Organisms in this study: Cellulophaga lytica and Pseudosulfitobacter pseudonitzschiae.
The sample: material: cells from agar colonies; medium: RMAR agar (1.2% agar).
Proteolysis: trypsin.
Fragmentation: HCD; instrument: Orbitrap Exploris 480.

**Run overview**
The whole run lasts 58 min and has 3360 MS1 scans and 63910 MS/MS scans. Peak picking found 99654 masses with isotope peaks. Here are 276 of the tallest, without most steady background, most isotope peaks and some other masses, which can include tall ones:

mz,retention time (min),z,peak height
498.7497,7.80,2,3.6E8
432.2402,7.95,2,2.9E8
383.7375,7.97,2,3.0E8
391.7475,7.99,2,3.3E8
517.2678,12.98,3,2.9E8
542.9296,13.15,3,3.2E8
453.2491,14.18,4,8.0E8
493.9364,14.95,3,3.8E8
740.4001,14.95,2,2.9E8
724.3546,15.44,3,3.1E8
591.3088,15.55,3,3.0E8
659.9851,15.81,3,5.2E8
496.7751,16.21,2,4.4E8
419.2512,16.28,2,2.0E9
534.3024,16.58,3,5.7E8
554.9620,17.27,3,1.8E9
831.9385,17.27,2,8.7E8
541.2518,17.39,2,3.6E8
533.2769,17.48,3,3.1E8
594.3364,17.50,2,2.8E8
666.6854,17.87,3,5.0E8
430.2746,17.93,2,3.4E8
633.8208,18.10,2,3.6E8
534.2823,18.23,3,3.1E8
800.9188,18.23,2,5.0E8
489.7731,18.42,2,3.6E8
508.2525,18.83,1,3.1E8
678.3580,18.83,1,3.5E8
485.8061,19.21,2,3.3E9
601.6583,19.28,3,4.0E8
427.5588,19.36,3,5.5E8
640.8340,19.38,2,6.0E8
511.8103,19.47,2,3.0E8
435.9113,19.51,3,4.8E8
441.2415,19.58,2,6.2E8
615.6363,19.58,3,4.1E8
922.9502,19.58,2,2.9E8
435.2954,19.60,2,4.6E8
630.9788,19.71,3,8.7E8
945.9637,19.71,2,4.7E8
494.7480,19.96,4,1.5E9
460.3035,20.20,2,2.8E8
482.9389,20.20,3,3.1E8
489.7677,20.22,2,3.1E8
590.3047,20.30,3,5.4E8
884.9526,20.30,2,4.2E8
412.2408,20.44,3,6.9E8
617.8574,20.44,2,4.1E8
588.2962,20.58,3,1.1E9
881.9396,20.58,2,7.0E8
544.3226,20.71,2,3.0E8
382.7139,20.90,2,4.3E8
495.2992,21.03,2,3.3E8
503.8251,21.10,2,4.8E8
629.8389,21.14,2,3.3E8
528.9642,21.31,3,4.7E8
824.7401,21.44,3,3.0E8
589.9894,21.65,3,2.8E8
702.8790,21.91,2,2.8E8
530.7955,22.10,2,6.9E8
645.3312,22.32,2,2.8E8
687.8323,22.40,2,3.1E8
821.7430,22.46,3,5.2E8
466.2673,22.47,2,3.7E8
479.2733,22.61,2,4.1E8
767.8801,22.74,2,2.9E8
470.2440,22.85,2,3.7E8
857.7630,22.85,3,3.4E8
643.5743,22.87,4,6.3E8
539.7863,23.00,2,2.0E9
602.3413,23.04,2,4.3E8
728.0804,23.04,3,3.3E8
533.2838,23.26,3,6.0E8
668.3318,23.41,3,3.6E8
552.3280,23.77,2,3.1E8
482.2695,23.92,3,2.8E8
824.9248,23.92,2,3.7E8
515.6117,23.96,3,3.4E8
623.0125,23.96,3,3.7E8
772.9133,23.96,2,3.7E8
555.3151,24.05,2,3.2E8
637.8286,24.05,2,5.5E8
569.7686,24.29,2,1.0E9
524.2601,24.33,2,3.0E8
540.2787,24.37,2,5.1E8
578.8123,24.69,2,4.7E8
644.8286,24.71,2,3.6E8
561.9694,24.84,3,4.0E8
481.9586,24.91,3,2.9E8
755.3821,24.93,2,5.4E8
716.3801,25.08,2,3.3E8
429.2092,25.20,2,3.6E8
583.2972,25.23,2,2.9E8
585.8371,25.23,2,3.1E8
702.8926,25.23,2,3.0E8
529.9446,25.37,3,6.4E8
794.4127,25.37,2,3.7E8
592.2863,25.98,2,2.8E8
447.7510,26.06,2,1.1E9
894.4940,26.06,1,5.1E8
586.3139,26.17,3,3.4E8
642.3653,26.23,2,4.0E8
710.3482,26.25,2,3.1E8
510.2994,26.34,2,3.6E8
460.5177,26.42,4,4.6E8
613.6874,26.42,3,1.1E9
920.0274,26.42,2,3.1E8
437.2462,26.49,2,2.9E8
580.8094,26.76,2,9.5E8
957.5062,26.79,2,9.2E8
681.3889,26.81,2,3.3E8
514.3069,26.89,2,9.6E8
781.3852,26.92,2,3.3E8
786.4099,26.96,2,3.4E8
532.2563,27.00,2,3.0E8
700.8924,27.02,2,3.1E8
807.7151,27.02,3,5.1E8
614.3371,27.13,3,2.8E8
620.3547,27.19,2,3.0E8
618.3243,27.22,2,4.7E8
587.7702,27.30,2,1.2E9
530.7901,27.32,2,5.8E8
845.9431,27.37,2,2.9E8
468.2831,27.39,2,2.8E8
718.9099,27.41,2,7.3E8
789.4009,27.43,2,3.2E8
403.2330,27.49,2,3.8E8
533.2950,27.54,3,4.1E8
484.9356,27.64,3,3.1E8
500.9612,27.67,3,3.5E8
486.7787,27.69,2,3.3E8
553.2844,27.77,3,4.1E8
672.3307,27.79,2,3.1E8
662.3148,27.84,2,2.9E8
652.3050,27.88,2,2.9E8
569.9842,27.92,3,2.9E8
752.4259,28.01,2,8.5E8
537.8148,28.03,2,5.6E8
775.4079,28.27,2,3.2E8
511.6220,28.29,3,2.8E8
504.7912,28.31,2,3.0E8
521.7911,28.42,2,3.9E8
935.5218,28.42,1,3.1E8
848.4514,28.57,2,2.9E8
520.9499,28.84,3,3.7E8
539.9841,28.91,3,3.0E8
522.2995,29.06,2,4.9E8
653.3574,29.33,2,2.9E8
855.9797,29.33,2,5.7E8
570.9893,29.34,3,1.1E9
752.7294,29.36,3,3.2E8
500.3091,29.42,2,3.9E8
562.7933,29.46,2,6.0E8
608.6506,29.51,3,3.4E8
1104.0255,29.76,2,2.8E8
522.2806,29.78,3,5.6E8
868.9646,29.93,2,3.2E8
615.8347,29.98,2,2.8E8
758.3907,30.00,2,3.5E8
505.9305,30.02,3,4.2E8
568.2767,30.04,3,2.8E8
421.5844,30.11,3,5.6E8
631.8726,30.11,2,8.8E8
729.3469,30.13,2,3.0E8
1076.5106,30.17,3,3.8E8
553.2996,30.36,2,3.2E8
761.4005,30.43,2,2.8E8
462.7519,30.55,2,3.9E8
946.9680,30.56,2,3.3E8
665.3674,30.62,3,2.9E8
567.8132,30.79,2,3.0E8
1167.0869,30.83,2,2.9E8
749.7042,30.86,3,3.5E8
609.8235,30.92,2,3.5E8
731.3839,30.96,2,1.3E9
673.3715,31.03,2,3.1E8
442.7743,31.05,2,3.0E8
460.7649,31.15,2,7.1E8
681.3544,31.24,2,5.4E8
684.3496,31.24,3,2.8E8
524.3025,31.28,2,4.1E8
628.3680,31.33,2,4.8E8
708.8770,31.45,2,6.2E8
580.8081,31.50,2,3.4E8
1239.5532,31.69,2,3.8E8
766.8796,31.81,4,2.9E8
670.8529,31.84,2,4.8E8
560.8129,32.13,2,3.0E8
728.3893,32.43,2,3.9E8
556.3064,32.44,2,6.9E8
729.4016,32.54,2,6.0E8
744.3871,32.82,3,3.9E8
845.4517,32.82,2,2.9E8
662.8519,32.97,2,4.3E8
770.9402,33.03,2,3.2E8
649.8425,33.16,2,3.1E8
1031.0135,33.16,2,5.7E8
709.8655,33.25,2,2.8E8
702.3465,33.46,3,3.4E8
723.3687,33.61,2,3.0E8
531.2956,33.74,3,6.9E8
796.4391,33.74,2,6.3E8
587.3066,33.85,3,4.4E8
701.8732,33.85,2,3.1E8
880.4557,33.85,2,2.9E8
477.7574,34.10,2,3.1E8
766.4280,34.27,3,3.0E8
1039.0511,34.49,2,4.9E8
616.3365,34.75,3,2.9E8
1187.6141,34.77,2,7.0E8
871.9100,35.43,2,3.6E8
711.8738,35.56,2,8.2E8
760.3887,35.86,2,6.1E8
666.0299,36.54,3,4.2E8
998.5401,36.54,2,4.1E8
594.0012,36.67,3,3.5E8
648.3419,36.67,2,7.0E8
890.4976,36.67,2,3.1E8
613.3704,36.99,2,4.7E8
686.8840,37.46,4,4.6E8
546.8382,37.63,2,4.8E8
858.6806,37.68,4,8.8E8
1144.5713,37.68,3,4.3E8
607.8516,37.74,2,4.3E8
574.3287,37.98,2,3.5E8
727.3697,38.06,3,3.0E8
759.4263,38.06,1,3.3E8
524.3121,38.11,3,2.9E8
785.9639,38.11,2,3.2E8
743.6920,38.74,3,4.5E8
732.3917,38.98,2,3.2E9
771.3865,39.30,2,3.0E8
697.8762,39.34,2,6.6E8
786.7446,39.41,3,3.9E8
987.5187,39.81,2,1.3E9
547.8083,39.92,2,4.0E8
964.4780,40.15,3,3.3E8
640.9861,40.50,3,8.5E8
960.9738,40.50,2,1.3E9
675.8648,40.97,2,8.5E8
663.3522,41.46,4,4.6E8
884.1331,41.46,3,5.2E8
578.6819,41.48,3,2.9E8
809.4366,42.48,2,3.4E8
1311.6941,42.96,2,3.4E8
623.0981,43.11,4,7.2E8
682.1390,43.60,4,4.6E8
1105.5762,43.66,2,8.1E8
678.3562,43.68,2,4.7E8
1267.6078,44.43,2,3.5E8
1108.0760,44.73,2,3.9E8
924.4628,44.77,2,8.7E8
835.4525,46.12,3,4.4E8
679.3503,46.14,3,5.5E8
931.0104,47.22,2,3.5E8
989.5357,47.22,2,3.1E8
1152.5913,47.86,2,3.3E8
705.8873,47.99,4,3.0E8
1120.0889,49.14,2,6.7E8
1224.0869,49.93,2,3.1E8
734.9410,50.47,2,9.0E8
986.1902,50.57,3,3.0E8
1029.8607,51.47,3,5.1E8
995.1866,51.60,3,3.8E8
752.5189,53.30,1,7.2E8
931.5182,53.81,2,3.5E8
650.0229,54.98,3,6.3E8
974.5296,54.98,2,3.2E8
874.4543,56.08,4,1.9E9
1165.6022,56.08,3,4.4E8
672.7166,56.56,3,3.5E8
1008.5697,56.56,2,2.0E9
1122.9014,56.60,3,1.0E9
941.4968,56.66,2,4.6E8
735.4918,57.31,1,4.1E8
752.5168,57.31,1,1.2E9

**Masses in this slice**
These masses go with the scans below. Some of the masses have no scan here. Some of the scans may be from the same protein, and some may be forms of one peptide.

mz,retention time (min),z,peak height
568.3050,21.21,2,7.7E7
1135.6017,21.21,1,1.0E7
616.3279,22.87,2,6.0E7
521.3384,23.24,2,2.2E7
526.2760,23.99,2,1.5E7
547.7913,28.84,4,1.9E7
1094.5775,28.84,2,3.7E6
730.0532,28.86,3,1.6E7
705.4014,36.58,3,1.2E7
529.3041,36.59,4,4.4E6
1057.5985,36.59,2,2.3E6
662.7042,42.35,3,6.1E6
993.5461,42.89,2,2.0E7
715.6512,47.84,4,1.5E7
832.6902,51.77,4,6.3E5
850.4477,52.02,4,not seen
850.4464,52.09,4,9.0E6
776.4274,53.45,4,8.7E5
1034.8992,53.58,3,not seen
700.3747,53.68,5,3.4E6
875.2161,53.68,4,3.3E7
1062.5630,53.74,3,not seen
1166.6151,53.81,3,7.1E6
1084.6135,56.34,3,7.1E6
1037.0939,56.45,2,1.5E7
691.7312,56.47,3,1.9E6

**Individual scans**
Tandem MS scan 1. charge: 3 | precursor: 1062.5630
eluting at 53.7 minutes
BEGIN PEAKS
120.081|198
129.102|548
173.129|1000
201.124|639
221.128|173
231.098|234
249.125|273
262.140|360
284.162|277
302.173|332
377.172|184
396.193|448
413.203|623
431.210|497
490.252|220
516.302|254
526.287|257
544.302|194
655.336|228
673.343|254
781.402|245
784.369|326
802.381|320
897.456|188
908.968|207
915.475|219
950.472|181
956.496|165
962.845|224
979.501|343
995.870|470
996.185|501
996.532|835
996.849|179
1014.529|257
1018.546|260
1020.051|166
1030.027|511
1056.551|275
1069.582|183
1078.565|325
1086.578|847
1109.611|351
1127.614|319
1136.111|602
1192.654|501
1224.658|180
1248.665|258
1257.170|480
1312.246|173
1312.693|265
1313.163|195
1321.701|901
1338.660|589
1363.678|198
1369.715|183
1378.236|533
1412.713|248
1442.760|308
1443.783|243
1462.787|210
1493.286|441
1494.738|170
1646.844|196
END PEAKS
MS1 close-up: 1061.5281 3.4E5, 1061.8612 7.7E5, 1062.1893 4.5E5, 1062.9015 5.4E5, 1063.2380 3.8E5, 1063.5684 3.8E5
Leading candidate: LGVTGDAVERAEALVNAGVDAVVIDTAHGHTK
ID confidence: 60%
Competing matches: none close
Source protein: Inosine-5'-monophosphate dehydrogenase (guaB, F0RFY9), if the peptide is right
What each peak is:
129.102: y1-H2O
979.501: y9
1078.565: y10
1056.551: parent-H2O³⁺
1248.665: y12
526.287: b11-H2O²⁺
673.343: y13-H2O²⁺
490.252: y9²⁺
1462.787: y14
1363.678: y13
1069.582: b11

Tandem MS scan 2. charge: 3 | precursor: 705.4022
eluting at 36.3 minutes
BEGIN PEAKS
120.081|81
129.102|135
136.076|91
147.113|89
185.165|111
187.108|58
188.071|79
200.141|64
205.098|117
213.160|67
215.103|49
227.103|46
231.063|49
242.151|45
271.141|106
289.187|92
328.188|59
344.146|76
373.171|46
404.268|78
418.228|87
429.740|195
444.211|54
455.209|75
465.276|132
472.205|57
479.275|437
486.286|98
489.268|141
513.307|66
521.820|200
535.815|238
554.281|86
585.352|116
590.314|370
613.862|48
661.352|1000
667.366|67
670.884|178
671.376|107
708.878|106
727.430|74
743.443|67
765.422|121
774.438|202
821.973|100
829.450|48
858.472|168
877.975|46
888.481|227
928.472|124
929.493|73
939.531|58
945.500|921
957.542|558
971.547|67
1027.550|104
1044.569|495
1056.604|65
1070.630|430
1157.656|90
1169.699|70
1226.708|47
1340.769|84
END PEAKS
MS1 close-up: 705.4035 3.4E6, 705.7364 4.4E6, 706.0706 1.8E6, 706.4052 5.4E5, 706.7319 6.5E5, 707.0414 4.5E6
Leading candidate: KKFPELDVIVGNIATAEAAK
ID confidence: 99%
Competing matches: none close
Source protein: Inosine-5'-monophosphate dehydrogenase (guaB, F0RFY9)
What each peak is:
661.352: y7
945.500: y10
957.542: b8
1044.569: y11
479.275: b8²⁺
1070.630: b9
590.314: y6
535.815: b9²⁺
888.481: y9
774.438: y8
429.740: b7²⁺
670.884: b12²⁺
858.472: b7
489.268: y5
129.102: b2²⁺
928.472: y10-NH3
585.352: b10²⁺
185.165: int VI-CO
271.141: int VGN
1027.550: y11-NH3
289.187: y3
1157.656: y12
147.113: y1
418.228: y4
554.281: int PELDV
1340.769: b12
120.081: immonium F
404.268: b3
727.430: b13²⁺
929.493: y18²⁺
1169.699: b10
213.160: int VI
667.366: int PELDVI
743.443: b6
200.141: y2-H2O
328.188: int LDV
939.531: b8-H2O
187.108: int DV-CO
215.103: int DV
613.862: b11²⁺
1226.708: b11
227.103: int PE
373.171: int ATAE

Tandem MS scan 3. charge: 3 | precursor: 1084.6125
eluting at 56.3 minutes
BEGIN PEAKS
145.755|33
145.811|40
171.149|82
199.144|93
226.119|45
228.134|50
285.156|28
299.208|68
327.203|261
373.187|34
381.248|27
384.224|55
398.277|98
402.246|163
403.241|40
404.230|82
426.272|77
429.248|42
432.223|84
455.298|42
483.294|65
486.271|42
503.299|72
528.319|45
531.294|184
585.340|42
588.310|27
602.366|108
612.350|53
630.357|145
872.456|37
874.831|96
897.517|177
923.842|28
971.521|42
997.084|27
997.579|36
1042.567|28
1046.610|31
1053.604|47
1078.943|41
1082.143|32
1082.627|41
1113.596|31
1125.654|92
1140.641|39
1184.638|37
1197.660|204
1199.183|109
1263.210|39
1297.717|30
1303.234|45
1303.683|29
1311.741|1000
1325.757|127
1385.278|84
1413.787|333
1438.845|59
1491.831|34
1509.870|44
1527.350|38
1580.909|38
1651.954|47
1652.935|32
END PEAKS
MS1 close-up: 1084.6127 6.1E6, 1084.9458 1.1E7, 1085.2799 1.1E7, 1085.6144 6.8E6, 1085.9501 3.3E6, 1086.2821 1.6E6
Leading candidate: VVAGVGFPQFSAVLEVAAAIKGSGVPVIADGGIR
ID confidence: 99%
Competing matches: none close
Source protein: Inosine-5'-monophosphate dehydrogenase (guaB, F0RFY9)
What each peak is:
1311.741: y27²⁺
1413.787: y29²⁺
327.203: b4
1197.660: y13
897.517: y9
402.246: y4
630.357: b7
1325.757: y14
1199.183: y25²⁺
602.366: a7
398.277: a5
199.144: b2
1125.654: y24²⁺
1385.278: y28²⁺
171.149: a2
426.272: b5
299.208: a4
483.294: b6
1438.845: y15
612.350: b7-H2O
228.134: int VAG
1651.954: y18
1053.604: y11
226.119: int PQ
1303.234: y27-NH3²⁺
1509.870: y16
455.298: a6
1078.943: parent-NH3³⁺
1140.641: y12
1263.210: y26²⁺
1580.909: y17
1527.350: y32²⁺
997.579: y21²⁺ iso1
373.187: int FPQ
1491.831: y31²⁺
1082.143: y23²⁺
1046.610: y22²⁺
285.156: int AGVG
381.248: int PVIA
997.084: y21²⁺
588.310: y6

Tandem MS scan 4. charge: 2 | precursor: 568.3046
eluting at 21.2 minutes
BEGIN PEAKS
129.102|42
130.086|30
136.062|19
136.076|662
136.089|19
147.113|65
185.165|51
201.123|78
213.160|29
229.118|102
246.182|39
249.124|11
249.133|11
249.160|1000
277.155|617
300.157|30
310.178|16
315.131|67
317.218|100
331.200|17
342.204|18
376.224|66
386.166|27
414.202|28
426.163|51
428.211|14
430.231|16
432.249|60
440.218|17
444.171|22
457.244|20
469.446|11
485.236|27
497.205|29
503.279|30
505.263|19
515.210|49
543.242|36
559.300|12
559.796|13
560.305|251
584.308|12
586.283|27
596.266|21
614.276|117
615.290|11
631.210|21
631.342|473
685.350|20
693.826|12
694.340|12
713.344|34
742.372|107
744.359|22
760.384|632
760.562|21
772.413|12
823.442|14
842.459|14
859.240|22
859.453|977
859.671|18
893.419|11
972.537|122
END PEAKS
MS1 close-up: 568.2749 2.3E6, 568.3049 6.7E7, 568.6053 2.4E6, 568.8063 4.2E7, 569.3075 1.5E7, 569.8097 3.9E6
Leading candidate: YLVEAGADAVK
ID confidence: 99%
Competing matches: none close
Source protein: Inosine-5'-monophosphate dehydrogenase (guaB, F0RFY9)
What each peak is:
249.160: a2
859.453: y9
136.076: immonium Y
760.384: y8
277.155: b2
631.342: y7
560.305: y6
972.537: y10
742.372: y8-H2O
229.118: int VE
317.218: y3
201.123: int VE-CO
315.131: int AGAD
376.224: b3
147.113: y1
432.249: y4
185.165: int LV-CO
129.102: y1-H2O
246.182: y2
300.157: int VEA
130.086: y1-NH3
503.279: y5
213.160: int LV
505.263: b4
342.204: int LVE
430.231: y9²⁺
559.796: parent-NH3²⁺
559.300: parent-H2O²⁺

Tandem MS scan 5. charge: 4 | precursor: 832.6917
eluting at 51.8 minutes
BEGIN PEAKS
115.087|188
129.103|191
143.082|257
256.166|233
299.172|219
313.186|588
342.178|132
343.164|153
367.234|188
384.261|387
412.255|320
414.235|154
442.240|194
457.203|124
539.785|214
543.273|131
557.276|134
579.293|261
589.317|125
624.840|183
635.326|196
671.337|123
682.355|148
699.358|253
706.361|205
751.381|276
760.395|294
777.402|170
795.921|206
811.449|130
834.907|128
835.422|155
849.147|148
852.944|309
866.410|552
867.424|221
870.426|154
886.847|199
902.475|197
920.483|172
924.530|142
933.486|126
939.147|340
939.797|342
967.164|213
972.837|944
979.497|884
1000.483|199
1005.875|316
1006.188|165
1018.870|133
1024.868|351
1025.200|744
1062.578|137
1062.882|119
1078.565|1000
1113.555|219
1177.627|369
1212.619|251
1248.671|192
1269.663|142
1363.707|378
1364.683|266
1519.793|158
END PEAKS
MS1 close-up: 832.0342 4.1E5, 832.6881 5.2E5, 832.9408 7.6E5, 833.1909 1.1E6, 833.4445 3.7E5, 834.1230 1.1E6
Leading candidate: AALGVTGDAVERAEALVNAGVDAVVIDTAHGHTK
ID confidence: 99%
Competing matches: none close
Source protein: Inosine-5'-monophosphate dehydrogenase (guaB, F0RFY9)
What each peak is:
1078.565: y10
972.837: y29³⁺
979.497: y9
1025.200: y31³⁺ iso1
313.186: b4
866.410: y8
384.261: a5
1363.707: y13
1177.627: y11
1024.868: y31³⁺
939.147: y28³⁺
412.255: b5
852.944: y17²⁺
760.395: y15²⁺
751.381: y7
579.293: y5
143.082: b2
256.166: b3
539.785: y10²⁺
795.921: y16²⁺
706.361: b15²⁺
902.475: y18²⁺
442.240: y4
1248.671: y12
129.103: y1-H2O
115.087: a2
624.840: y12²⁺
1519.793: y15
343.164: int GDAV
682.355: y13²⁺
342.178: int VNAG
933.486: b20²⁺
589.317: y11²⁺

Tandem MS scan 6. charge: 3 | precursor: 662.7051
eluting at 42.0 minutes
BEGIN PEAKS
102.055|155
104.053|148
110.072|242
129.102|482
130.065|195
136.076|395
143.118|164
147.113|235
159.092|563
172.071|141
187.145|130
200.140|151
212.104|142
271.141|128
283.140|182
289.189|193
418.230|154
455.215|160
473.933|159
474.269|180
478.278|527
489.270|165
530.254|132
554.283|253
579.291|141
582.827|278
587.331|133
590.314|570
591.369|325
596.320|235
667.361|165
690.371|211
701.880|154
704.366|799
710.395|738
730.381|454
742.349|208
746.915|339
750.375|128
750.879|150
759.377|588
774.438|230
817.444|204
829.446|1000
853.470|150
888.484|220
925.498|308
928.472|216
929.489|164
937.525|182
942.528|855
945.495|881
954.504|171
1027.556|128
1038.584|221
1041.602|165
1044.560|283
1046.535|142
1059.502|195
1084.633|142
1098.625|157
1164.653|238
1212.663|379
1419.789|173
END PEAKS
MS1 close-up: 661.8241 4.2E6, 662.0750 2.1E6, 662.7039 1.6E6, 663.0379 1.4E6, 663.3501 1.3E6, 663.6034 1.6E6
Compared with scan 2, this peptide measures about 128.09 Da lighter. The peaks in common include scan 2's y4, y5, y6, y8, y9, y10, y11 and y18²⁺. Moved by the same mass: scan 2's b7 to 730.381 (b6 here), b8 to 829.446 (b7 here), b9 to 942.528 (b8 here), b10 to 1041.602 (b9 here), b11 to 1098.625 (b10 here).
Leading candidate: KFPELDVIVGNIATAEAAK
ID confidence: 99%
Competing matches: none close
Source protein: Inosine-5'-monophosphate dehydrogenase (guaB, F0RFY9)
What each peak is:
829.446: b7
945.495: y10
942.528: b8
590.314: y6
129.102: y1-H2O
730.381: b6
1212.663: b11
925.498: b8-NH3
1044.560: y11
554.283: int PELDV
147.113: y1
774.438: y8
888.484: y9
928.472: y10-NH3
690.371: b13-NH3²⁺
289.189: y3
489.270: y5
1041.602: b9
929.489: y18²⁺
455.215: int PELD
1098.625: b10
102.055: immonium E
418.230: y4
200.140: y2-H2O
271.141: int VGN
1027.556: y11-NH3

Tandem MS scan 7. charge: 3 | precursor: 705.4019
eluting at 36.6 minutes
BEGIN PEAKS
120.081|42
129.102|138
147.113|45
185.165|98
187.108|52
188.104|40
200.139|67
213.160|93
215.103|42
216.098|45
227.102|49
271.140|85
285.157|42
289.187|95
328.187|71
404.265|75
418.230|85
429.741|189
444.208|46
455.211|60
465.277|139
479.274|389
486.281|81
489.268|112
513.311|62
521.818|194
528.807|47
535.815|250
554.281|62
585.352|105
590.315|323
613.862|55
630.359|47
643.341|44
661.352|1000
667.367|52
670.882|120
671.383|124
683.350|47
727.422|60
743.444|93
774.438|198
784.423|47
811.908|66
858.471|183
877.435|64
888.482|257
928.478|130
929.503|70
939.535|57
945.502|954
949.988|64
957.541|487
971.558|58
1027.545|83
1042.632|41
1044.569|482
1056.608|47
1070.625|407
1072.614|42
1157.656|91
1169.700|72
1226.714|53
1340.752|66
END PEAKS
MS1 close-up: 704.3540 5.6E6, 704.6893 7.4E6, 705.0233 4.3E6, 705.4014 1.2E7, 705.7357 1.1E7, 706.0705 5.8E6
The same precursor as scan 2 and at about the same time. Shared peaks include that scan's y6, y7, y8, y9, y10, y11, y12 and y18²⁺.
Leading candidate: KKFPELDVIVGNIATAEAAK
ID confidence: 99%
Competing matches: none close
Source protein: Inosine-5'-monophosphate dehydrogenase (guaB, F0RFY9)
What each peak is:
661.352: y7
945.502: y10
957.541: b8
1044.569: y11
1070.625: b9
479.274: b8²⁺
590.315: y6
888.482: y9
535.815: b9²⁺
774.438: y8
429.741: b7²⁺
858.471: b7
129.102: b2²⁺
928.478: y10-NH3
671.383: b12²⁺ iso1
670.882: b12²⁺
489.268: y5
585.352: b10²⁺
185.165: int VI-CO
289.187: y3
213.160: int VI
743.444: b6
1157.656: y12
271.140: int VGN
418.230: y4
1027.545: y11-NH3
404.265: b3
1169.700: b10
328.187: int LDV
929.503: y18²⁺
200.139: y2-H2O
1340.752: b12
554.281: int PELDV
455.211: int PELD
727.422: b13²⁺
939.535: b8-H2O
613.862: b11²⁺
1226.714: b11
187.108: int DV-CO
667.367: int PELDVI
227.102: int PE
630.359: b5
147.113: y1
643.341: y7-H2O
215.103: int DV
120.081: immonium F
285.157: int GNI
1042.632: a9

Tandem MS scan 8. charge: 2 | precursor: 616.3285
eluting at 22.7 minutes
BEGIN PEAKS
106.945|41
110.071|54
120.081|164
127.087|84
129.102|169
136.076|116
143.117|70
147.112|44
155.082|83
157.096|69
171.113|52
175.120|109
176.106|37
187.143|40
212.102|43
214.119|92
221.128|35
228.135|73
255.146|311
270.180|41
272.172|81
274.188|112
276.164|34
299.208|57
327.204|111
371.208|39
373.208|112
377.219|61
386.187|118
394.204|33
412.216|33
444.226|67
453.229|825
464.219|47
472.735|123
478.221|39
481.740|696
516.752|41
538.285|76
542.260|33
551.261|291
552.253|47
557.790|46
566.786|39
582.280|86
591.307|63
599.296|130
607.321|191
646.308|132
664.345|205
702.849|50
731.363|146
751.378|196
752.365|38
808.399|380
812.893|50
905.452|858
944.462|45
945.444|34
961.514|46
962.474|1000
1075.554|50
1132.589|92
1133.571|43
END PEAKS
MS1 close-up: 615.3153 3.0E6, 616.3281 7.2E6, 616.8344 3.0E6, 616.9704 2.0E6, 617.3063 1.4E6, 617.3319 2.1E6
Leading candidate: VGIGPGSIC[+71.0371]TTR
ID confidence: 90%
Competing matches: none close
Source protein: Inosine-5'-monophosphate dehydrogenase (guaB, F0RFY9)
What each peak is:
962.474: y9
905.452: y8
453.229: y8²⁺
481.740: y9²⁺
808.399: y7
551.261: y4
664.345: y5
751.378: y6
607.321: parent-H2O²⁺
129.102: a2
472.735: y9-H2O²⁺
327.204: b4
175.120: y1
1132.589: y11
127.087: int GP-CO
155.082: int GP
538.285: y10²⁺
228.135: int GIG
143.117: int GI-CO
157.096: b2
444.226: y8-H2O²⁺
377.219: y3
299.208: a4
171.113: int GI
1075.554: y10
557.790: y11-H2O²⁺
944.462: y9-H2O
212.102: int GPG
270.180: b3
566.786: y11²⁺
945.444: y9-NH3
276.164: y2

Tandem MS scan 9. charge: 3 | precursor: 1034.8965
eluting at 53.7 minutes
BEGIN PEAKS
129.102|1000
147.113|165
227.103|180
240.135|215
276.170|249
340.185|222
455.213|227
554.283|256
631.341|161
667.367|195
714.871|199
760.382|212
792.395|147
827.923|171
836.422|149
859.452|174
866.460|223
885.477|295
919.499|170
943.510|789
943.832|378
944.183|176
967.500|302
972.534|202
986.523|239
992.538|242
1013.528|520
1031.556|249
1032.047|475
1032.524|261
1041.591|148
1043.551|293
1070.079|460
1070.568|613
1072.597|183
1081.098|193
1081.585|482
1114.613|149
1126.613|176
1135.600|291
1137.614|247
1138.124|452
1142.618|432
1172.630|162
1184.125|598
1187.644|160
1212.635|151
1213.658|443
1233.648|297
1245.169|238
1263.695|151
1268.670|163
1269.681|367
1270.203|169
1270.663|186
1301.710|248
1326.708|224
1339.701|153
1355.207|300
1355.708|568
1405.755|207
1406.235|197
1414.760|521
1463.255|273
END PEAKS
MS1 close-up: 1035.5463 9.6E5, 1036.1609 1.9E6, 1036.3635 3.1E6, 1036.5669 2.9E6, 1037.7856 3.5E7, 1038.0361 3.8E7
Compared with scan 6, the neutral mass is about 1116.57 Da heavier. Recurring here: that scan's b9 and y1. Shifted by that mass: scan 6's y3 to 1405.755 (y14 here).
Leading candidate: KFPELDVIVGNIATAEAAKYLVEAGADAVK
ID confidence: 90%
Competing matches: none close
Source protein: Inosine-5'-monophosphate dehydrogenase (guaB, F0RFY9)
What each peak is:
129.102: y1-H2O
1081.585: b10-NH3
1138.124: y23²⁺ iso1
1135.600: y11
1031.556: y21²⁺
276.170: b2
1137.614: y23²⁺
760.382: y8
1405.755: y14
972.534: y10
859.452: y9
147.113: y1
631.341: y7
1263.695: y12
1041.591: b9

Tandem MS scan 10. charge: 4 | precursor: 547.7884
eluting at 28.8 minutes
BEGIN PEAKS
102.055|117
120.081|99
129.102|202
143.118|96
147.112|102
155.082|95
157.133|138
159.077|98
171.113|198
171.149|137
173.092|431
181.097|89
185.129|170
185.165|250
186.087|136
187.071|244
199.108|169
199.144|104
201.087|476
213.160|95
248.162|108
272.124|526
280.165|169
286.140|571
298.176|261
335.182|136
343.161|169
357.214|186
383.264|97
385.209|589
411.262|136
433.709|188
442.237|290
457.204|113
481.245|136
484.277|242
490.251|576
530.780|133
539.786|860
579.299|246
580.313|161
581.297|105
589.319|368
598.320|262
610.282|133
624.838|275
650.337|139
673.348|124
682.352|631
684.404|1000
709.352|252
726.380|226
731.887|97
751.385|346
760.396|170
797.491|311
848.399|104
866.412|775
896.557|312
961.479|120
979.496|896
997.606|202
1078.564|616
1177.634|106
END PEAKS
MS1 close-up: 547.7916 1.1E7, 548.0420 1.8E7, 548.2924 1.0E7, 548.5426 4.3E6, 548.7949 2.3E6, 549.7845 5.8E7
Compared with scan 5, this peptide measures about 1139.61 Da lighter. Recurring here: that scan's y9, y10, y10²⁺, y11, y11²⁺, y12²⁺, y13²⁺ and y15²⁺.
Leading candidate: AEALVNAGVDAVVIDTAHGHTK
ID confidence: 99%
Competing matches: none close
Source protein: Inosine-5'-monophosphate dehydrogenase (guaB, F0RFY9)
What each peak is:
979.496: y9
539.786: y10²⁺
866.412: y8
682.352: y13²⁺
1078.564: y10
385.209: b4
490.251: y9²⁺
286.140: int VDA
272.124: b3
201.087: b2
173.092: a2
589.319: y11²⁺
751.385: y7
442.237: y4
624.838: y12²⁺
598.320: b6
709.352: b8-NH3
185.165: int LV-CO
579.299: y5
187.071: int DA
484.277: b5
726.380: b8
129.102: y1-H2O
171.113: int AV
433.709: y8²⁺
357.214: a4
185.129: int AL
760.396: y15²⁺
343.161: int AGVD
580.313: b6-H2O
650.337: y6
157.133: int AL-CO
171.149: int VV-CO
481.245: y9-H2O²⁺
186.087: int NA
530.780: y10-H2O²⁺
673.348: y13-H2O²⁺
961.479: y9-H2O
102.055: immonium E
248.162: y2
1177.634: y11
581.297: b6-NH3
848.399: y8-H2O
199.144: int VV
147.112: y1
159.077: int DA-CO
731.887: y14²⁺
383.264: int AVVI
143.118: int AV-CO
213.160: int LV

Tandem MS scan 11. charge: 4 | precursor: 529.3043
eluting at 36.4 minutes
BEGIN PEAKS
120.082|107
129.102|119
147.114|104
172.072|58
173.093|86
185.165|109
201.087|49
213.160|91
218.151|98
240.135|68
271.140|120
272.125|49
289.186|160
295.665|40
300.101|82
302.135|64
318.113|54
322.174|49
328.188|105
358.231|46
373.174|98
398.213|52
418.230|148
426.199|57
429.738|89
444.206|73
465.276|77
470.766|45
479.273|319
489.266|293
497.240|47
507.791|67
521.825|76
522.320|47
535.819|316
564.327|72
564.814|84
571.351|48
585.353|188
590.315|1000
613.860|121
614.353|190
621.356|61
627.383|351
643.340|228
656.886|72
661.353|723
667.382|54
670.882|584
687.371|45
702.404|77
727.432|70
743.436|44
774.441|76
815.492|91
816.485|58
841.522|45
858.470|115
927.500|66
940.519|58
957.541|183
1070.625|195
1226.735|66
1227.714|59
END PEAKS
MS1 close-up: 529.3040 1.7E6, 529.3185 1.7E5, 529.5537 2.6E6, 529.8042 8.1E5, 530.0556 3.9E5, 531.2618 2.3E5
Same neutral mass as scan 2, at another charge and at about the same time. Shared peaks include scan 2's b13²⁺, y1, y3, y4, y5, y6, y7 and y8.
Leading candidate: KKFPELDVIVGNIATAEAAK
ID confidence: 99%
Competing matches: none close
Source protein: Inosine-5'-monophosphate dehydrogenase (guaB, F0RFY9)
What each peak is:
590.315: y6
661.353: y7
670.882: b12²⁺
479.273: b8²⁺
535.819: b9²⁺
489.266: y5
643.340: y7-H2O
1070.625: b9
585.353: b10²⁺
957.541: b8
289.186: y3
418.230: y4
613.860: b11²⁺
271.140: int VGN
129.102: b2²⁺
858.470: b7
185.165: int VI-CO
120.082: immonium F
328.188: int LDV
147.114: y1
373.174: int ATAE
218.151: y2
213.160: int VI
429.738: b7²⁺
173.093: int AT
774.441: y8
727.432: b13²⁺
927.500: y10-H2O
1226.735: b11
302.135: int TAE
172.072: int GN
940.519: b8-NH3
272.125: int AEA
201.087: int AE
322.174: y7-H2O²⁺
470.766: b8-NH3²⁺
743.436: b6
295.665: y6²⁺

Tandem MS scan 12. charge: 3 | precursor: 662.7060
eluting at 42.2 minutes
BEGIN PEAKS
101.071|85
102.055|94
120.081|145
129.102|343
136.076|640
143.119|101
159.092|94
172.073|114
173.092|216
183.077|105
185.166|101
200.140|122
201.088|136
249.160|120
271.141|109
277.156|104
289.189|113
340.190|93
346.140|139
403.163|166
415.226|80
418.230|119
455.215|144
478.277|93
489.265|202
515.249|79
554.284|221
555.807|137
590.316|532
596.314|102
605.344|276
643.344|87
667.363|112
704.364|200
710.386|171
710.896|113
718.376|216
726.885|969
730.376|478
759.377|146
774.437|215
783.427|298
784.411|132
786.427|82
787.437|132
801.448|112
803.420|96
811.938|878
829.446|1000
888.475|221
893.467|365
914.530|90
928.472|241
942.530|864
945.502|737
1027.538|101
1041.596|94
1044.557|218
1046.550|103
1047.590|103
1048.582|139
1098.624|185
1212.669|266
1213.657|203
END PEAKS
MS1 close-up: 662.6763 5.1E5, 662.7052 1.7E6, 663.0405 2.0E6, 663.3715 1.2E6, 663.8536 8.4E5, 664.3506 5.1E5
The same precursor as scan 6 and at about the same time. Shared peaks include scan 6's y3, y4, y5, y6, y8, y9, y10 and y11.
Leading candidate: KFPELDVIVGNIATAEAAK
ID confidence: 99%
Competing matches: none close
Source protein: Inosine-5'-monophosphate dehydrogenase (guaB, F0RFY9)
What each peak is:
829.446: b7
942.530: b8
945.502: y10
590.316: y6
730.376: b6
129.102: y1-H2O
1212.669: b11
928.472: y10-NH3
554.284: int PELDV
888.475: y9
1044.557: y11
173.092: int AT
774.437: y8
489.265: y5
1098.624: b10
120.081: immonium F
455.215: int PELD
201.088: int AE
200.140: y2-H2O
418.230: y4
172.073: int GN
289.189: y3
667.363: int PELDVI
801.448: a7
271.141: int VGN
183.077: int AE-H2O
1027.538: y11-NH3
102.055: immonium E
1041.596: b9
914.530: a8
643.344: y7-H2O
415.226: b7²⁺

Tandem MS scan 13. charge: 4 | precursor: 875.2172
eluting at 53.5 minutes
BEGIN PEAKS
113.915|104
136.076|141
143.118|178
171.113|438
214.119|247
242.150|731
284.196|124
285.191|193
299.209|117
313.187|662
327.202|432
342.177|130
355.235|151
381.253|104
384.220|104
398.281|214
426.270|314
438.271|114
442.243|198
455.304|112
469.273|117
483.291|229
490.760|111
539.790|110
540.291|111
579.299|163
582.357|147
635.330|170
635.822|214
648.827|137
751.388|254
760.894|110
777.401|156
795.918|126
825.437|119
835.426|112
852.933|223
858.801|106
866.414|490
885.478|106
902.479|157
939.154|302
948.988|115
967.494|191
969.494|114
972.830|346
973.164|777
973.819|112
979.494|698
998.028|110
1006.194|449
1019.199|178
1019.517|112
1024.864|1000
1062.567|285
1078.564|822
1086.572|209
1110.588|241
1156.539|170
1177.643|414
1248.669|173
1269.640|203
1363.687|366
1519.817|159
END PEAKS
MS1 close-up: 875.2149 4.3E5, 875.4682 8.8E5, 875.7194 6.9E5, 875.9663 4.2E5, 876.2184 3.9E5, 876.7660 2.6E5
Relative to scan 5, this peptide measures about 170.10 Da heavier. The peaks in common include scan 5's y12, y13, y16²⁺, y17²⁺, y18²⁺, y28³⁺, y29³⁺ and y31³⁺. Moved by the same mass: scan 5's b2 to 313.187 (b4 here), b3 to 426.270 (b5 here), b4 to 483.291 (b6 here), b5 to 582.357 (b7 here).
Leading candidate: VAAALGVTGDAVERAEALVNAGVDAVVIDTAHGHTK
ID confidence: 99%
Competing matches: none close
Source protein: Inosine-5'-monophosphate dehydrogenase (guaB, F0RFY9)
What each peak is:
1024.864: y31³⁺
1078.564: y10
973.164: y29³⁺ iso1
242.150: b3
979.494: y9
313.187: b4
866.414: y8
171.113: b2
327.202: int LVN
1177.643: y11
1363.687: y13
972.830: y29³⁺
426.270: b5
939.154: y28³⁺
1062.567: y32³⁺
751.388: y7
214.119: int VN
483.291: b6
852.933: y17²⁺
442.243: y4
285.191: a4
143.118: a2
1248.669: y12
579.299: y5
1519.817: b32-H2O²⁺
902.479: y18²⁺
582.357: b7
342.177: int VNAG
795.918: y16²⁺
284.196: int ALV
540.291: y10²⁺ iso1
539.790: y10²⁺

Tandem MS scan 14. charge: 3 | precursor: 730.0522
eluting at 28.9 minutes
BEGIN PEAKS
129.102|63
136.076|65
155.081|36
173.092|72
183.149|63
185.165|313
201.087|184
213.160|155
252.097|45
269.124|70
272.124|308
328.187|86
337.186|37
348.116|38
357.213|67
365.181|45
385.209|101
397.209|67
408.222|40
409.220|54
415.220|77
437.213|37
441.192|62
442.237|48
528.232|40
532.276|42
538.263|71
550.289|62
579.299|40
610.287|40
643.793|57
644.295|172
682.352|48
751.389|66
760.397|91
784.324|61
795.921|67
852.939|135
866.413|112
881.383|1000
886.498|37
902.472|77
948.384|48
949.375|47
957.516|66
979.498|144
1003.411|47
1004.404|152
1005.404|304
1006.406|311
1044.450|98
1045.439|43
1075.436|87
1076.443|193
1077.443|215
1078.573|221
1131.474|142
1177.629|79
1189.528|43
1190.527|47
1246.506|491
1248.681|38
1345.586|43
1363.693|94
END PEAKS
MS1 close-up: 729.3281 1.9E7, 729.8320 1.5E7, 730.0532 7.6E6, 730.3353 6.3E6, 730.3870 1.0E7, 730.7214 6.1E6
Same neutral mass as scan 10, at another charge and at about the same time. Recurring here: that scan's y5, y7, y8, y9, y10, y11, y13²⁺ and y15²⁺.
Leading candidate: AEALVNAGVDAVVIDTAHGHTK
ID confidence: 99%
Competing matches: none close
Source protein: Inosine-5'-monophosphate dehydrogenase (guaB, F0RFY9)
What each peak is:
272.124: b3
1078.573: y10
201.087: b2
979.498: y9
852.939: y17²⁺
866.413: y8
385.209: b4
1363.693: y13
760.397: y15²⁺
328.187: int VID
1177.629: y11
902.472: b19²⁺
173.092: a2
795.921: y16²⁺
357.213: a4
751.389: y7
129.102: y1-H2O
682.352: y13²⁺
442.237: y4
579.299: y5
1248.681: y12

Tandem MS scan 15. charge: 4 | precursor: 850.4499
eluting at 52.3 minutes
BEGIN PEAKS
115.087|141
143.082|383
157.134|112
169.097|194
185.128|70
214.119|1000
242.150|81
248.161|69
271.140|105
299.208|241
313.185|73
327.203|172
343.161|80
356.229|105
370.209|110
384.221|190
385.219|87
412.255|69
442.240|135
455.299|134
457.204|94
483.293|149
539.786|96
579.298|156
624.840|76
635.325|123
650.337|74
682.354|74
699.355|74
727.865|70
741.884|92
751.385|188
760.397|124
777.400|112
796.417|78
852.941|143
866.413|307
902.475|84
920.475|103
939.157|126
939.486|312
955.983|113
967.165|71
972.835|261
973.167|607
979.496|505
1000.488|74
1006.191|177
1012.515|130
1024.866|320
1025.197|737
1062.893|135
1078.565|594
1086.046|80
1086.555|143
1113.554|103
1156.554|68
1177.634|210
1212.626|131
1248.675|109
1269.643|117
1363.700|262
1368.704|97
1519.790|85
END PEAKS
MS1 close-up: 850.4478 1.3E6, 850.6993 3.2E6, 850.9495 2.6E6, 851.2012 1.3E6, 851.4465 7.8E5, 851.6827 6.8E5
Against scan 5, this peptide measures about 71.03 Da heavier. Recurring here: scan 5's y13²⁺, y15, y15²⁺, y17²⁺, y18²⁺, y28³⁺, y29³⁺ and y31³⁺. Shifted by that mass, divided by the ion's charge: that scan's b3 to 327.203 (b4 here), b4 to 384.221 (b5 here), b5 to 483.293 (b6 here), b15²⁺ to 741.884 (b16²⁺ here).
Leading candidate: AAALGVTGDAVERAEALVNAGVDAVVIDTAHGHTK
ID confidence: 99%
Competing matches: none close
Source protein: Inosine-5'-monophosphate dehydrogenase (guaB, F0RFY9)
What each peak is:
214.119: b3
1025.197: y31³⁺ iso1
973.167: y29³⁺ iso1
1078.565: y10
979.496: y9
143.082: b2
1024.866: y31³⁺
939.486: y28³⁺ iso1
866.413: y8
1363.700: y13
972.835: y29³⁺
299.208: a4
1177.634: y11
384.221: b5
751.385: y7
327.203: b4
579.298: y5
483.293: b6
852.941: y17²⁺
115.087: a2
442.240: y4
455.299: a6
939.157: y28³⁺
760.397: y15²⁺
157.134: int AL-CO
1248.675: y12
356.229: a5
539.786: y10²⁺
741.884: b16²⁺
385.219: y3
1519.790: y15
902.475: y18²⁺
242.150: int ALG
343.161: int GDAV
624.840: y12²⁺
650.337: y6
682.354: y13²⁺
313.185: int AALG
185.128: int AL
248.161: y2

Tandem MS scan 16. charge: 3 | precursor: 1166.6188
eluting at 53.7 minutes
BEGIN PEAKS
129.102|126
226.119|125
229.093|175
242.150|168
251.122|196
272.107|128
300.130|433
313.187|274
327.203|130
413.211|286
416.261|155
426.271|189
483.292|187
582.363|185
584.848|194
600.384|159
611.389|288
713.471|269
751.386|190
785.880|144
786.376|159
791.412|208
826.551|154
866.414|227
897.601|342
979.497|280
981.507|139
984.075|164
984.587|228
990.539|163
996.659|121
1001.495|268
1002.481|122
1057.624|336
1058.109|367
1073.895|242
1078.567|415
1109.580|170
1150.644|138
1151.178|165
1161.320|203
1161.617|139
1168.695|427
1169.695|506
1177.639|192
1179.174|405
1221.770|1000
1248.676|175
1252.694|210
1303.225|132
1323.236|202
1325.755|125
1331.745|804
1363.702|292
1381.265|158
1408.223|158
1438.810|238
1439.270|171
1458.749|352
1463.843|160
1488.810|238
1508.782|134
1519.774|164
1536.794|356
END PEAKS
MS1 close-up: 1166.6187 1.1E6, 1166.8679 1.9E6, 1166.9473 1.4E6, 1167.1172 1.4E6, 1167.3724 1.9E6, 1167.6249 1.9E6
The same neutral mass as scan 13, in a different charge state and at about the same time. The peaks in common include that scan's b7, y7, y8, y9, y10, y11, y12 and y13.
Leading candidate: VAAALGVTGDAVERAEALVNAGVDAVVIDTAHGHTK
ID confidence: 90%
Competing matches: none close
Source protein: Inosine-5'-monophosphate dehydrogenase (guaB, F0RFY9)
What each peak is:
1078.567: y10
1536.794: y31²⁺
1458.749: y29²⁺
1363.702: y13
979.497: y9
313.187: b4
866.414: y8
791.412: b17²⁺
1177.639: y11
751.386: y7
426.271: b5
483.292: b6
582.363: b7
1248.676: y12
242.150: b3
1408.223: y28²⁺
327.203: int LVN
129.102: y1-H2O

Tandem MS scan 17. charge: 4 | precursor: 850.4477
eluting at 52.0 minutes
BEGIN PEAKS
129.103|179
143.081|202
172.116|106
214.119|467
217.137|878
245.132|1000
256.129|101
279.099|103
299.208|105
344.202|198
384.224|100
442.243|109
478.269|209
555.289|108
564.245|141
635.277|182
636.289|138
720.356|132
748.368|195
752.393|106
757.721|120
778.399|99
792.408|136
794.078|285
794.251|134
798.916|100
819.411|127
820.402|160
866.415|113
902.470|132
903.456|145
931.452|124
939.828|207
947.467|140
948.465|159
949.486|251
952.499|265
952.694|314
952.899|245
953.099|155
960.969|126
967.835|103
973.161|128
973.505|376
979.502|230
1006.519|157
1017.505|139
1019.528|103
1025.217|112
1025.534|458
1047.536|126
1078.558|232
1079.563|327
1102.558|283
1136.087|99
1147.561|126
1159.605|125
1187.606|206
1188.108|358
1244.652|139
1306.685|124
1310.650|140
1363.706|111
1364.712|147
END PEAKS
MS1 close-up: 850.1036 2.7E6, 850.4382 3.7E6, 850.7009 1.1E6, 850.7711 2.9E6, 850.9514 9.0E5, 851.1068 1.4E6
Same precursor as scan 15 and at about the same time. The peaks in common include scan 15's b3, b5, y4, y8, y9, y10, y13 and y18²⁺.
Leading candidate: AAALGVTGDAVERAEALVNAGVDAVVIDTAHGHTK
ID confidence: 90%
Competing matches: none close
Source protein: Inosine-5'-monophosphate dehydrogenase (guaB, F0RFY9)
What each peak is:
214.119: b3
1102.558: b24-H2O²⁺
1078.558: y10
979.502: y9
143.081: b2
129.103: y1-H2O
1364.712: y13 iso1
902.470: y18²⁺
1159.605: y11-H2O
866.415: y8
1363.706: y13
442.243: y4
384.224: b5

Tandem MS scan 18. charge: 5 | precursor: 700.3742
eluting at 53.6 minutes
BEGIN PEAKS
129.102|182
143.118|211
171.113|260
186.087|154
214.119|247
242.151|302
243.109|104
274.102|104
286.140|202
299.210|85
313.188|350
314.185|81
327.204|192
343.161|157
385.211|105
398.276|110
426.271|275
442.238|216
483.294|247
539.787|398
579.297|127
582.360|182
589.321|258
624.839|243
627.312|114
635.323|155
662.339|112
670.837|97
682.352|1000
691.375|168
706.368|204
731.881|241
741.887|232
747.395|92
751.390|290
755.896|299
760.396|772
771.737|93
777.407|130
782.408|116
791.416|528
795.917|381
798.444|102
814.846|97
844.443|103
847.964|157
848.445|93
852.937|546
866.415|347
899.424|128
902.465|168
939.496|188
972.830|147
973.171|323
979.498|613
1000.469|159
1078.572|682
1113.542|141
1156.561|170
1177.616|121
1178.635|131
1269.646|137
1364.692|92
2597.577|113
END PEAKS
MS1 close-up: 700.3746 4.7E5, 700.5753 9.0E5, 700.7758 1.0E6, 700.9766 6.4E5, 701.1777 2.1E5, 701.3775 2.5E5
Same neutral mass as scan 16, at another charge and at about the same time. The peaks in common include scan 16's b5, b6, b7, b17²⁺, y7, y8, y9 and y10.
Leading candidate: VAAALGVTGDAVERAEALVNAGVDAVVIDTAHGHTK
ID confidence: 99%
Competing matches: none close
Source protein: Inosine-5'-monophosphate dehydrogenase (guaB, F0RFY9)
What each peak is:
682.352: y13²⁺
760.396: y15²⁺
1078.572: y10
979.498: y9
852.937: y17²⁺
791.416: b17²⁺
539.787: y10²⁺
795.917: y16²⁺
313.188: b4
866.415: y8
973.171: y29³⁺ iso1
242.151: b3
755.896: b16²⁺
751.390: y7
426.271: b5
171.113: b2
589.321: y11²⁺
483.294: b6
214.119: int VN
624.839: y12²⁺
731.881: y14²⁺
442.238: y4
143.118: a2
706.368: y21³⁺
286.140: int DAV
327.204: int LVN
129.102: y1-H2O
582.360: b7
902.465: y18²⁺
691.375: b15²⁺
343.161: int GDAV
847.964: b18²⁺
186.087: int NA
972.830: y29³⁺
579.297: y5
782.408: b17-H2O²⁺
398.276: a5
385.211: int AEAL
274.102: int TGD
243.109: int NAG

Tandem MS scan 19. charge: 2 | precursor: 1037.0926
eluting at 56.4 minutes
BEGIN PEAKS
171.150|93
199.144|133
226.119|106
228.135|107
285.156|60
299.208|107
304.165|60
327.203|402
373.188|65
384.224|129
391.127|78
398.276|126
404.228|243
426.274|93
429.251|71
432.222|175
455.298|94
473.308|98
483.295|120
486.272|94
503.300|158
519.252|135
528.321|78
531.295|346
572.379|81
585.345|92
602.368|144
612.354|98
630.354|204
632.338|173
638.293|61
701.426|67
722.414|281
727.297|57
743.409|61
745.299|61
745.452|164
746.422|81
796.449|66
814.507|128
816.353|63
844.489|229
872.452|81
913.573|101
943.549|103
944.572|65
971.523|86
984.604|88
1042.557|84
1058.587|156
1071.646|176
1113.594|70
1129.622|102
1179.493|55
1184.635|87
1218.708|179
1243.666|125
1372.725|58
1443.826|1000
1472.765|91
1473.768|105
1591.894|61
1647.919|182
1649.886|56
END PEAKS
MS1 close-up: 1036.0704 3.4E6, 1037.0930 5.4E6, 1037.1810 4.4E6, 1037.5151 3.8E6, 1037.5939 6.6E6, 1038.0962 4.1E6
Against scan 3, the neutral mass is about 1178.65 Da lighter. The peaks in common include scan 3's b2, b4, b5, b6 and b7. Shifted by that mass, divided by the ion's charge: scan 3's y18 to 473.308 (y5 here), y27²⁺ to 722.414 (y14²⁺ here).
Leading candidate: VVAGVGFPQFSAVLEVAAAIK
ID confidence: 99%
Competing matches: none close
Source protein: Inosine-5'-monophosphate dehydrogenase (guaB, F0RFY9)
What each peak is:
1443.826: y14
327.203: b4
722.414: y14²⁺
630.354: b7
1647.919: y16
1218.708: y12
1071.646: y11
602.368: a7
199.144: b2
814.507: y8
398.276: a5
483.295: b6
299.208: a4
228.135: int VAG
226.119: int PQ
913.573: y9
473.308: y5
612.354: b7-H2O
455.298: a6
426.274: b5
171.150: a2
984.604: y10
572.379: y6
701.426: y7
373.188: int FPQ
285.156: int AGVG
304.165: int VGF
Apparently also in the isolation window: MGSDPASVAFDTLSSAVTQNADVVIIDTAGR, 3+, precursor 1036.85. Ions: b4 391.127, y4 404.228, y5 519.252, y6 632.338, b9 816.353, y8 844.489, y10 1058.587, y11 1129.622, y12 1243.666, y14 1472.765

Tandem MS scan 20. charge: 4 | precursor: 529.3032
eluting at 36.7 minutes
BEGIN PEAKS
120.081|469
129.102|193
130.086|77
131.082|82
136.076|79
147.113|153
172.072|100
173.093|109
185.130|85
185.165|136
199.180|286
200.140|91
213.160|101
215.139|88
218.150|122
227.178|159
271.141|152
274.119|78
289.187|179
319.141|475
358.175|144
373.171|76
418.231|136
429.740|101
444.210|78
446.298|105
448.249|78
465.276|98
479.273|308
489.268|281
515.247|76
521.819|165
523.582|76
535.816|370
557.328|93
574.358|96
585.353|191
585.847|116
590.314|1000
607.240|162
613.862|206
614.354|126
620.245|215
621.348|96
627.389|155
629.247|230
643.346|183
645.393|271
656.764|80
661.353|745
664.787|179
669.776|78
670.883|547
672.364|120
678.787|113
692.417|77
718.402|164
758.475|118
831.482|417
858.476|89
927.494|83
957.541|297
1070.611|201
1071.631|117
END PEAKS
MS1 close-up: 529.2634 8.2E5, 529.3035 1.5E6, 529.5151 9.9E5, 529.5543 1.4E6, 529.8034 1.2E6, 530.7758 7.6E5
Same neutral mass as scan 7, in a different charge state and at about the same time. The peaks in common include scan 7's b11²⁺, b12²⁺, y1, y3, y4, y5, y6 and y7.
Leading candidate: KKFPELDVIVGNIATAEAAK
ID confidence: 99%
Competing matches: none close
Source protein: Inosine-5'-monophosphate dehydrogenase (guaB, F0RFY9)
What each peak is:
590.314: y6
661.353: y7
670.883: b12²⁺
120.081: immonium F
535.816: b9²⁺
479.273: b8²⁺
957.541: b8
489.268: y5
613.862: b11²⁺
129.102: b2²⁺
585.353: b10²⁺
643.346: y7-H2O
289.187: y3
147.113: y1
271.141: int VGN
185.165: int VI-CO
418.231: y4
218.150: y2
173.093: int AT
429.740: b7²⁺
213.160: int VI
172.072: int GN
200.140: y2-H2O
858.476: b7
185.130: int IA
927.494: y10-H2O
130.086: y1-NH3
373.171: int ATAE

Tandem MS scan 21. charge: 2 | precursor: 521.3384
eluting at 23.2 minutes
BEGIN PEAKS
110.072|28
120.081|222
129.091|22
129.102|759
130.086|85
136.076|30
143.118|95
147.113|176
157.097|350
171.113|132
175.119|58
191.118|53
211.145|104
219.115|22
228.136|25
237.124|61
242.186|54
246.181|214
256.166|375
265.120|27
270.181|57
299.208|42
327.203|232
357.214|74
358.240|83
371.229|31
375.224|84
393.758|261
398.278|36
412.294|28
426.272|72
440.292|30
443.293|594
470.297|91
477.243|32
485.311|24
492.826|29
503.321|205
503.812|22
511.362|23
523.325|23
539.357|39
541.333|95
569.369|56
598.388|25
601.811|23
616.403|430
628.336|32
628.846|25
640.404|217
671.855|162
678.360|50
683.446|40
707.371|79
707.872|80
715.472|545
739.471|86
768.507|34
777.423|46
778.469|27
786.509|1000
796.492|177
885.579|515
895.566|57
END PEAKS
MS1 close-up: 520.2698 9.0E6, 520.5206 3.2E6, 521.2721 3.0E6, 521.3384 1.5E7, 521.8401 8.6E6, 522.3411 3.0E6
Leading candidate: GVVAVLKEVK
ID confidence: 99%
Competing matches: none close
Source protein: Inosine-5'-monophosphate dehydrogenase (guaB, F0RFY9)
What each peak is:
786.509: y7
129.102: a2
443.293: y8²⁺
715.472: y6
885.579: y8
616.403: y5
256.166: b3
157.097: b2
393.758: y7²⁺
327.203: b4
246.181: y2
503.321: y4
796.492: b8
147.113: y1
171.113: int VA
143.118: int VA-CO
470.297: int VLKE
130.086: y1-NH3
375.224: y3
358.240: y6²⁺
357.214: y3-H2O
426.272: b5
270.181: int VVA
895.566: b9
242.186: int LK
299.208: a4
539.357: b6
398.278: a5
371.229: int LKE
492.826: y9²⁺
412.294: int AVLK
598.388: y5-H2O
485.311: y4-H2O
511.362: a6

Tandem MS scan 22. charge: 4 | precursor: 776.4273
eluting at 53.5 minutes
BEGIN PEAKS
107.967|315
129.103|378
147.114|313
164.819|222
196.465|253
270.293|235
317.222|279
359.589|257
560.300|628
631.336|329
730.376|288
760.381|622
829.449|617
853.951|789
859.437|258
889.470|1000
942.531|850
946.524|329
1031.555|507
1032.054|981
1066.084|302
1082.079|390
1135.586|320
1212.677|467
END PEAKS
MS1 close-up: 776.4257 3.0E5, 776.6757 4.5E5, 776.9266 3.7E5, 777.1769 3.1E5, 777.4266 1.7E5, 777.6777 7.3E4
Same neutral mass as scan 9, at another charge and at about the same time. The peaks in common include that scan's y1, y7, y8, y9, y11 and y21²⁺.
Leading candidate: KFPELDVIVGNIATAEAAKYLVEAGADAVK
ID confidence: 99%
Competing matches: none close
Source protein: Inosine-5'-monophosphate dehydrogenase (guaB, F0RFY9)
What each peak is:
889.470: y18²⁺
1032.054: y21²⁺ iso1
942.531: b8
853.951: y17²⁺
560.300: y6
760.381: y8
829.449: b7
1031.555: y21²⁺
1212.677: b11
129.103: y1-H2O
631.336: y7
1135.586: y11
147.114: y1
1066.084: b20²⁺
730.376: b6
317.222: y3
859.437: y9

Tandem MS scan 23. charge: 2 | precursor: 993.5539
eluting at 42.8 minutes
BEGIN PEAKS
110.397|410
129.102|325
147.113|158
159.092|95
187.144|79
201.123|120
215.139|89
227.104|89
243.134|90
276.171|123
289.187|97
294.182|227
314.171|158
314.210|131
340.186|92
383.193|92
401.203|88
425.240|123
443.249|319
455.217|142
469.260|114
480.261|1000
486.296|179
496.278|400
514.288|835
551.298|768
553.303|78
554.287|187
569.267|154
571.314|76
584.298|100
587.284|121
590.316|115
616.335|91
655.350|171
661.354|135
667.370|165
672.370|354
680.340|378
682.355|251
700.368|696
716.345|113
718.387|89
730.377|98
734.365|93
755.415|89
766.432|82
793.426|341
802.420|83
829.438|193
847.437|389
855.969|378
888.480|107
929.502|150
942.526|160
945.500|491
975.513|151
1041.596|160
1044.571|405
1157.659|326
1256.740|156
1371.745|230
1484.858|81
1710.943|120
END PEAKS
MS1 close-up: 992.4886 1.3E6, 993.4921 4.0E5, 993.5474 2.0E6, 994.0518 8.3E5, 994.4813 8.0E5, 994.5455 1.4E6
Same neutral mass as scan 6, at another charge. Recurring here: that scan's b9, y1, y3, y6, y9, y10, y11 and y18²⁺.
Leading candidate: KFPELDVIVGNIATAEAAK
ID confidence: 99%
Competing matches: none close
Source protein: Inosine-5'-monophosphate dehydrogenase (guaB, F0RFY9)
What each peak is:
945.500: y10
1044.571: y11
855.969: y17²⁺
1157.659: y12
129.102: y1-H2O
1371.745: y14
829.438: b7
554.287: int PELDV
667.370: int PELDVI
942.526: b8
1041.596: b9
147.113: y1
929.502: y18²⁺
455.217: int PELD
661.354: y7
276.171: b2
201.123: y2-NH3
1710.943: y17
590.316: y6
888.480: y9
730.377: b6
289.187: y3
340.186: int PEL
401.203: y4-NH3

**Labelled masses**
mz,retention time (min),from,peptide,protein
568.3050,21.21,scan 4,YLVEAGADAVK,guaB
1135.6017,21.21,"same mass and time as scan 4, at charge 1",YLVEAGADAVK,guaB
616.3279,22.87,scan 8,VGIGPGSIC[+71.0371]TTR,guaB
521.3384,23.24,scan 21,GVVAVLKEVK,guaB
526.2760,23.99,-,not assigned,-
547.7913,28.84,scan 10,AEALVNAGVDAVVIDTAHGHTK,guaB
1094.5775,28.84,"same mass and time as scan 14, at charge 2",AEALVNAGVDAVVIDTAHGHTK,guaB
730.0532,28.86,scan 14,AEALVNAGVDAVVIDTAHGHTK,guaB
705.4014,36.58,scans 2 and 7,KKFPELDVIVGNIATAEAAK,guaB
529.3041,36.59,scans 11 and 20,KKFPELDVIVGNIATAEAAK,guaB
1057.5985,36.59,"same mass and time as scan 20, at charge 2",KKFPELDVIVGNIATAEAAK,guaB
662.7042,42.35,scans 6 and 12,KFPELDVIVGNIATAEAAK,guaB
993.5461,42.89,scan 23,KFPELDVIVGNIATAEAAK,guaB
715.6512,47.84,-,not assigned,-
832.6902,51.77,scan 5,AALGVTGDAVERAEALVNAGVDAVVIDTAHGHTK,guaB
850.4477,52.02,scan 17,AAALGVTGDAVERAEALVNAGVDAVVIDTAHGHTK,guaB
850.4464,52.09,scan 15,AAALGVTGDAVERAEALVNAGVDAVVIDTAHGHTK,guaB
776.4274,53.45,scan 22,KFPELDVIVGNIATAEAAKYLVEAGADAVK,guaB
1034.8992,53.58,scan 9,KFPELDVIVGNIATAEAAKYLVEAGADAVK,guaB
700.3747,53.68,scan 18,VAAALGVTGDAVERAEALVNAGVDAVVIDTAHGHTK,guaB
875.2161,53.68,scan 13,VAAALGVTGDAVERAEALVNAGVDAVVIDTAHGHTK,guaB
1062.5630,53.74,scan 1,LGVTGDAVERAEALVNAGVDAVVIDTAHGHTK (uncertain),"guaB, if the peptide is right"
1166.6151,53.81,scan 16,VAAALGVTGDAVERAEALVNAGVDAVVIDTAHGHTK,guaB
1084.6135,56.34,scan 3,VVAGVGFPQFSAVLEVAAAIKGSGVPVIADGGIR,guaB
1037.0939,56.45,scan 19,VVAGVGFPQFSAVLEVAAAIK,guaB
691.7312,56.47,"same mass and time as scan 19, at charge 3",VVAGVGFPQFSAVLEVAAAIK,guaB

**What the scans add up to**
- Scans 2, 3, 4, 5, 6, 7, 8, 9, 10, 11, 12, 13, 14, 15, 16, 17, 18, 19, 20, 21, 22 and 23: 12 peptides of Inosine-5'-monophosphate dehydrogenase (guaB, F0RFY9). These scans cover residues 223-345 of its 490 residues. Scan 1 may belong here too.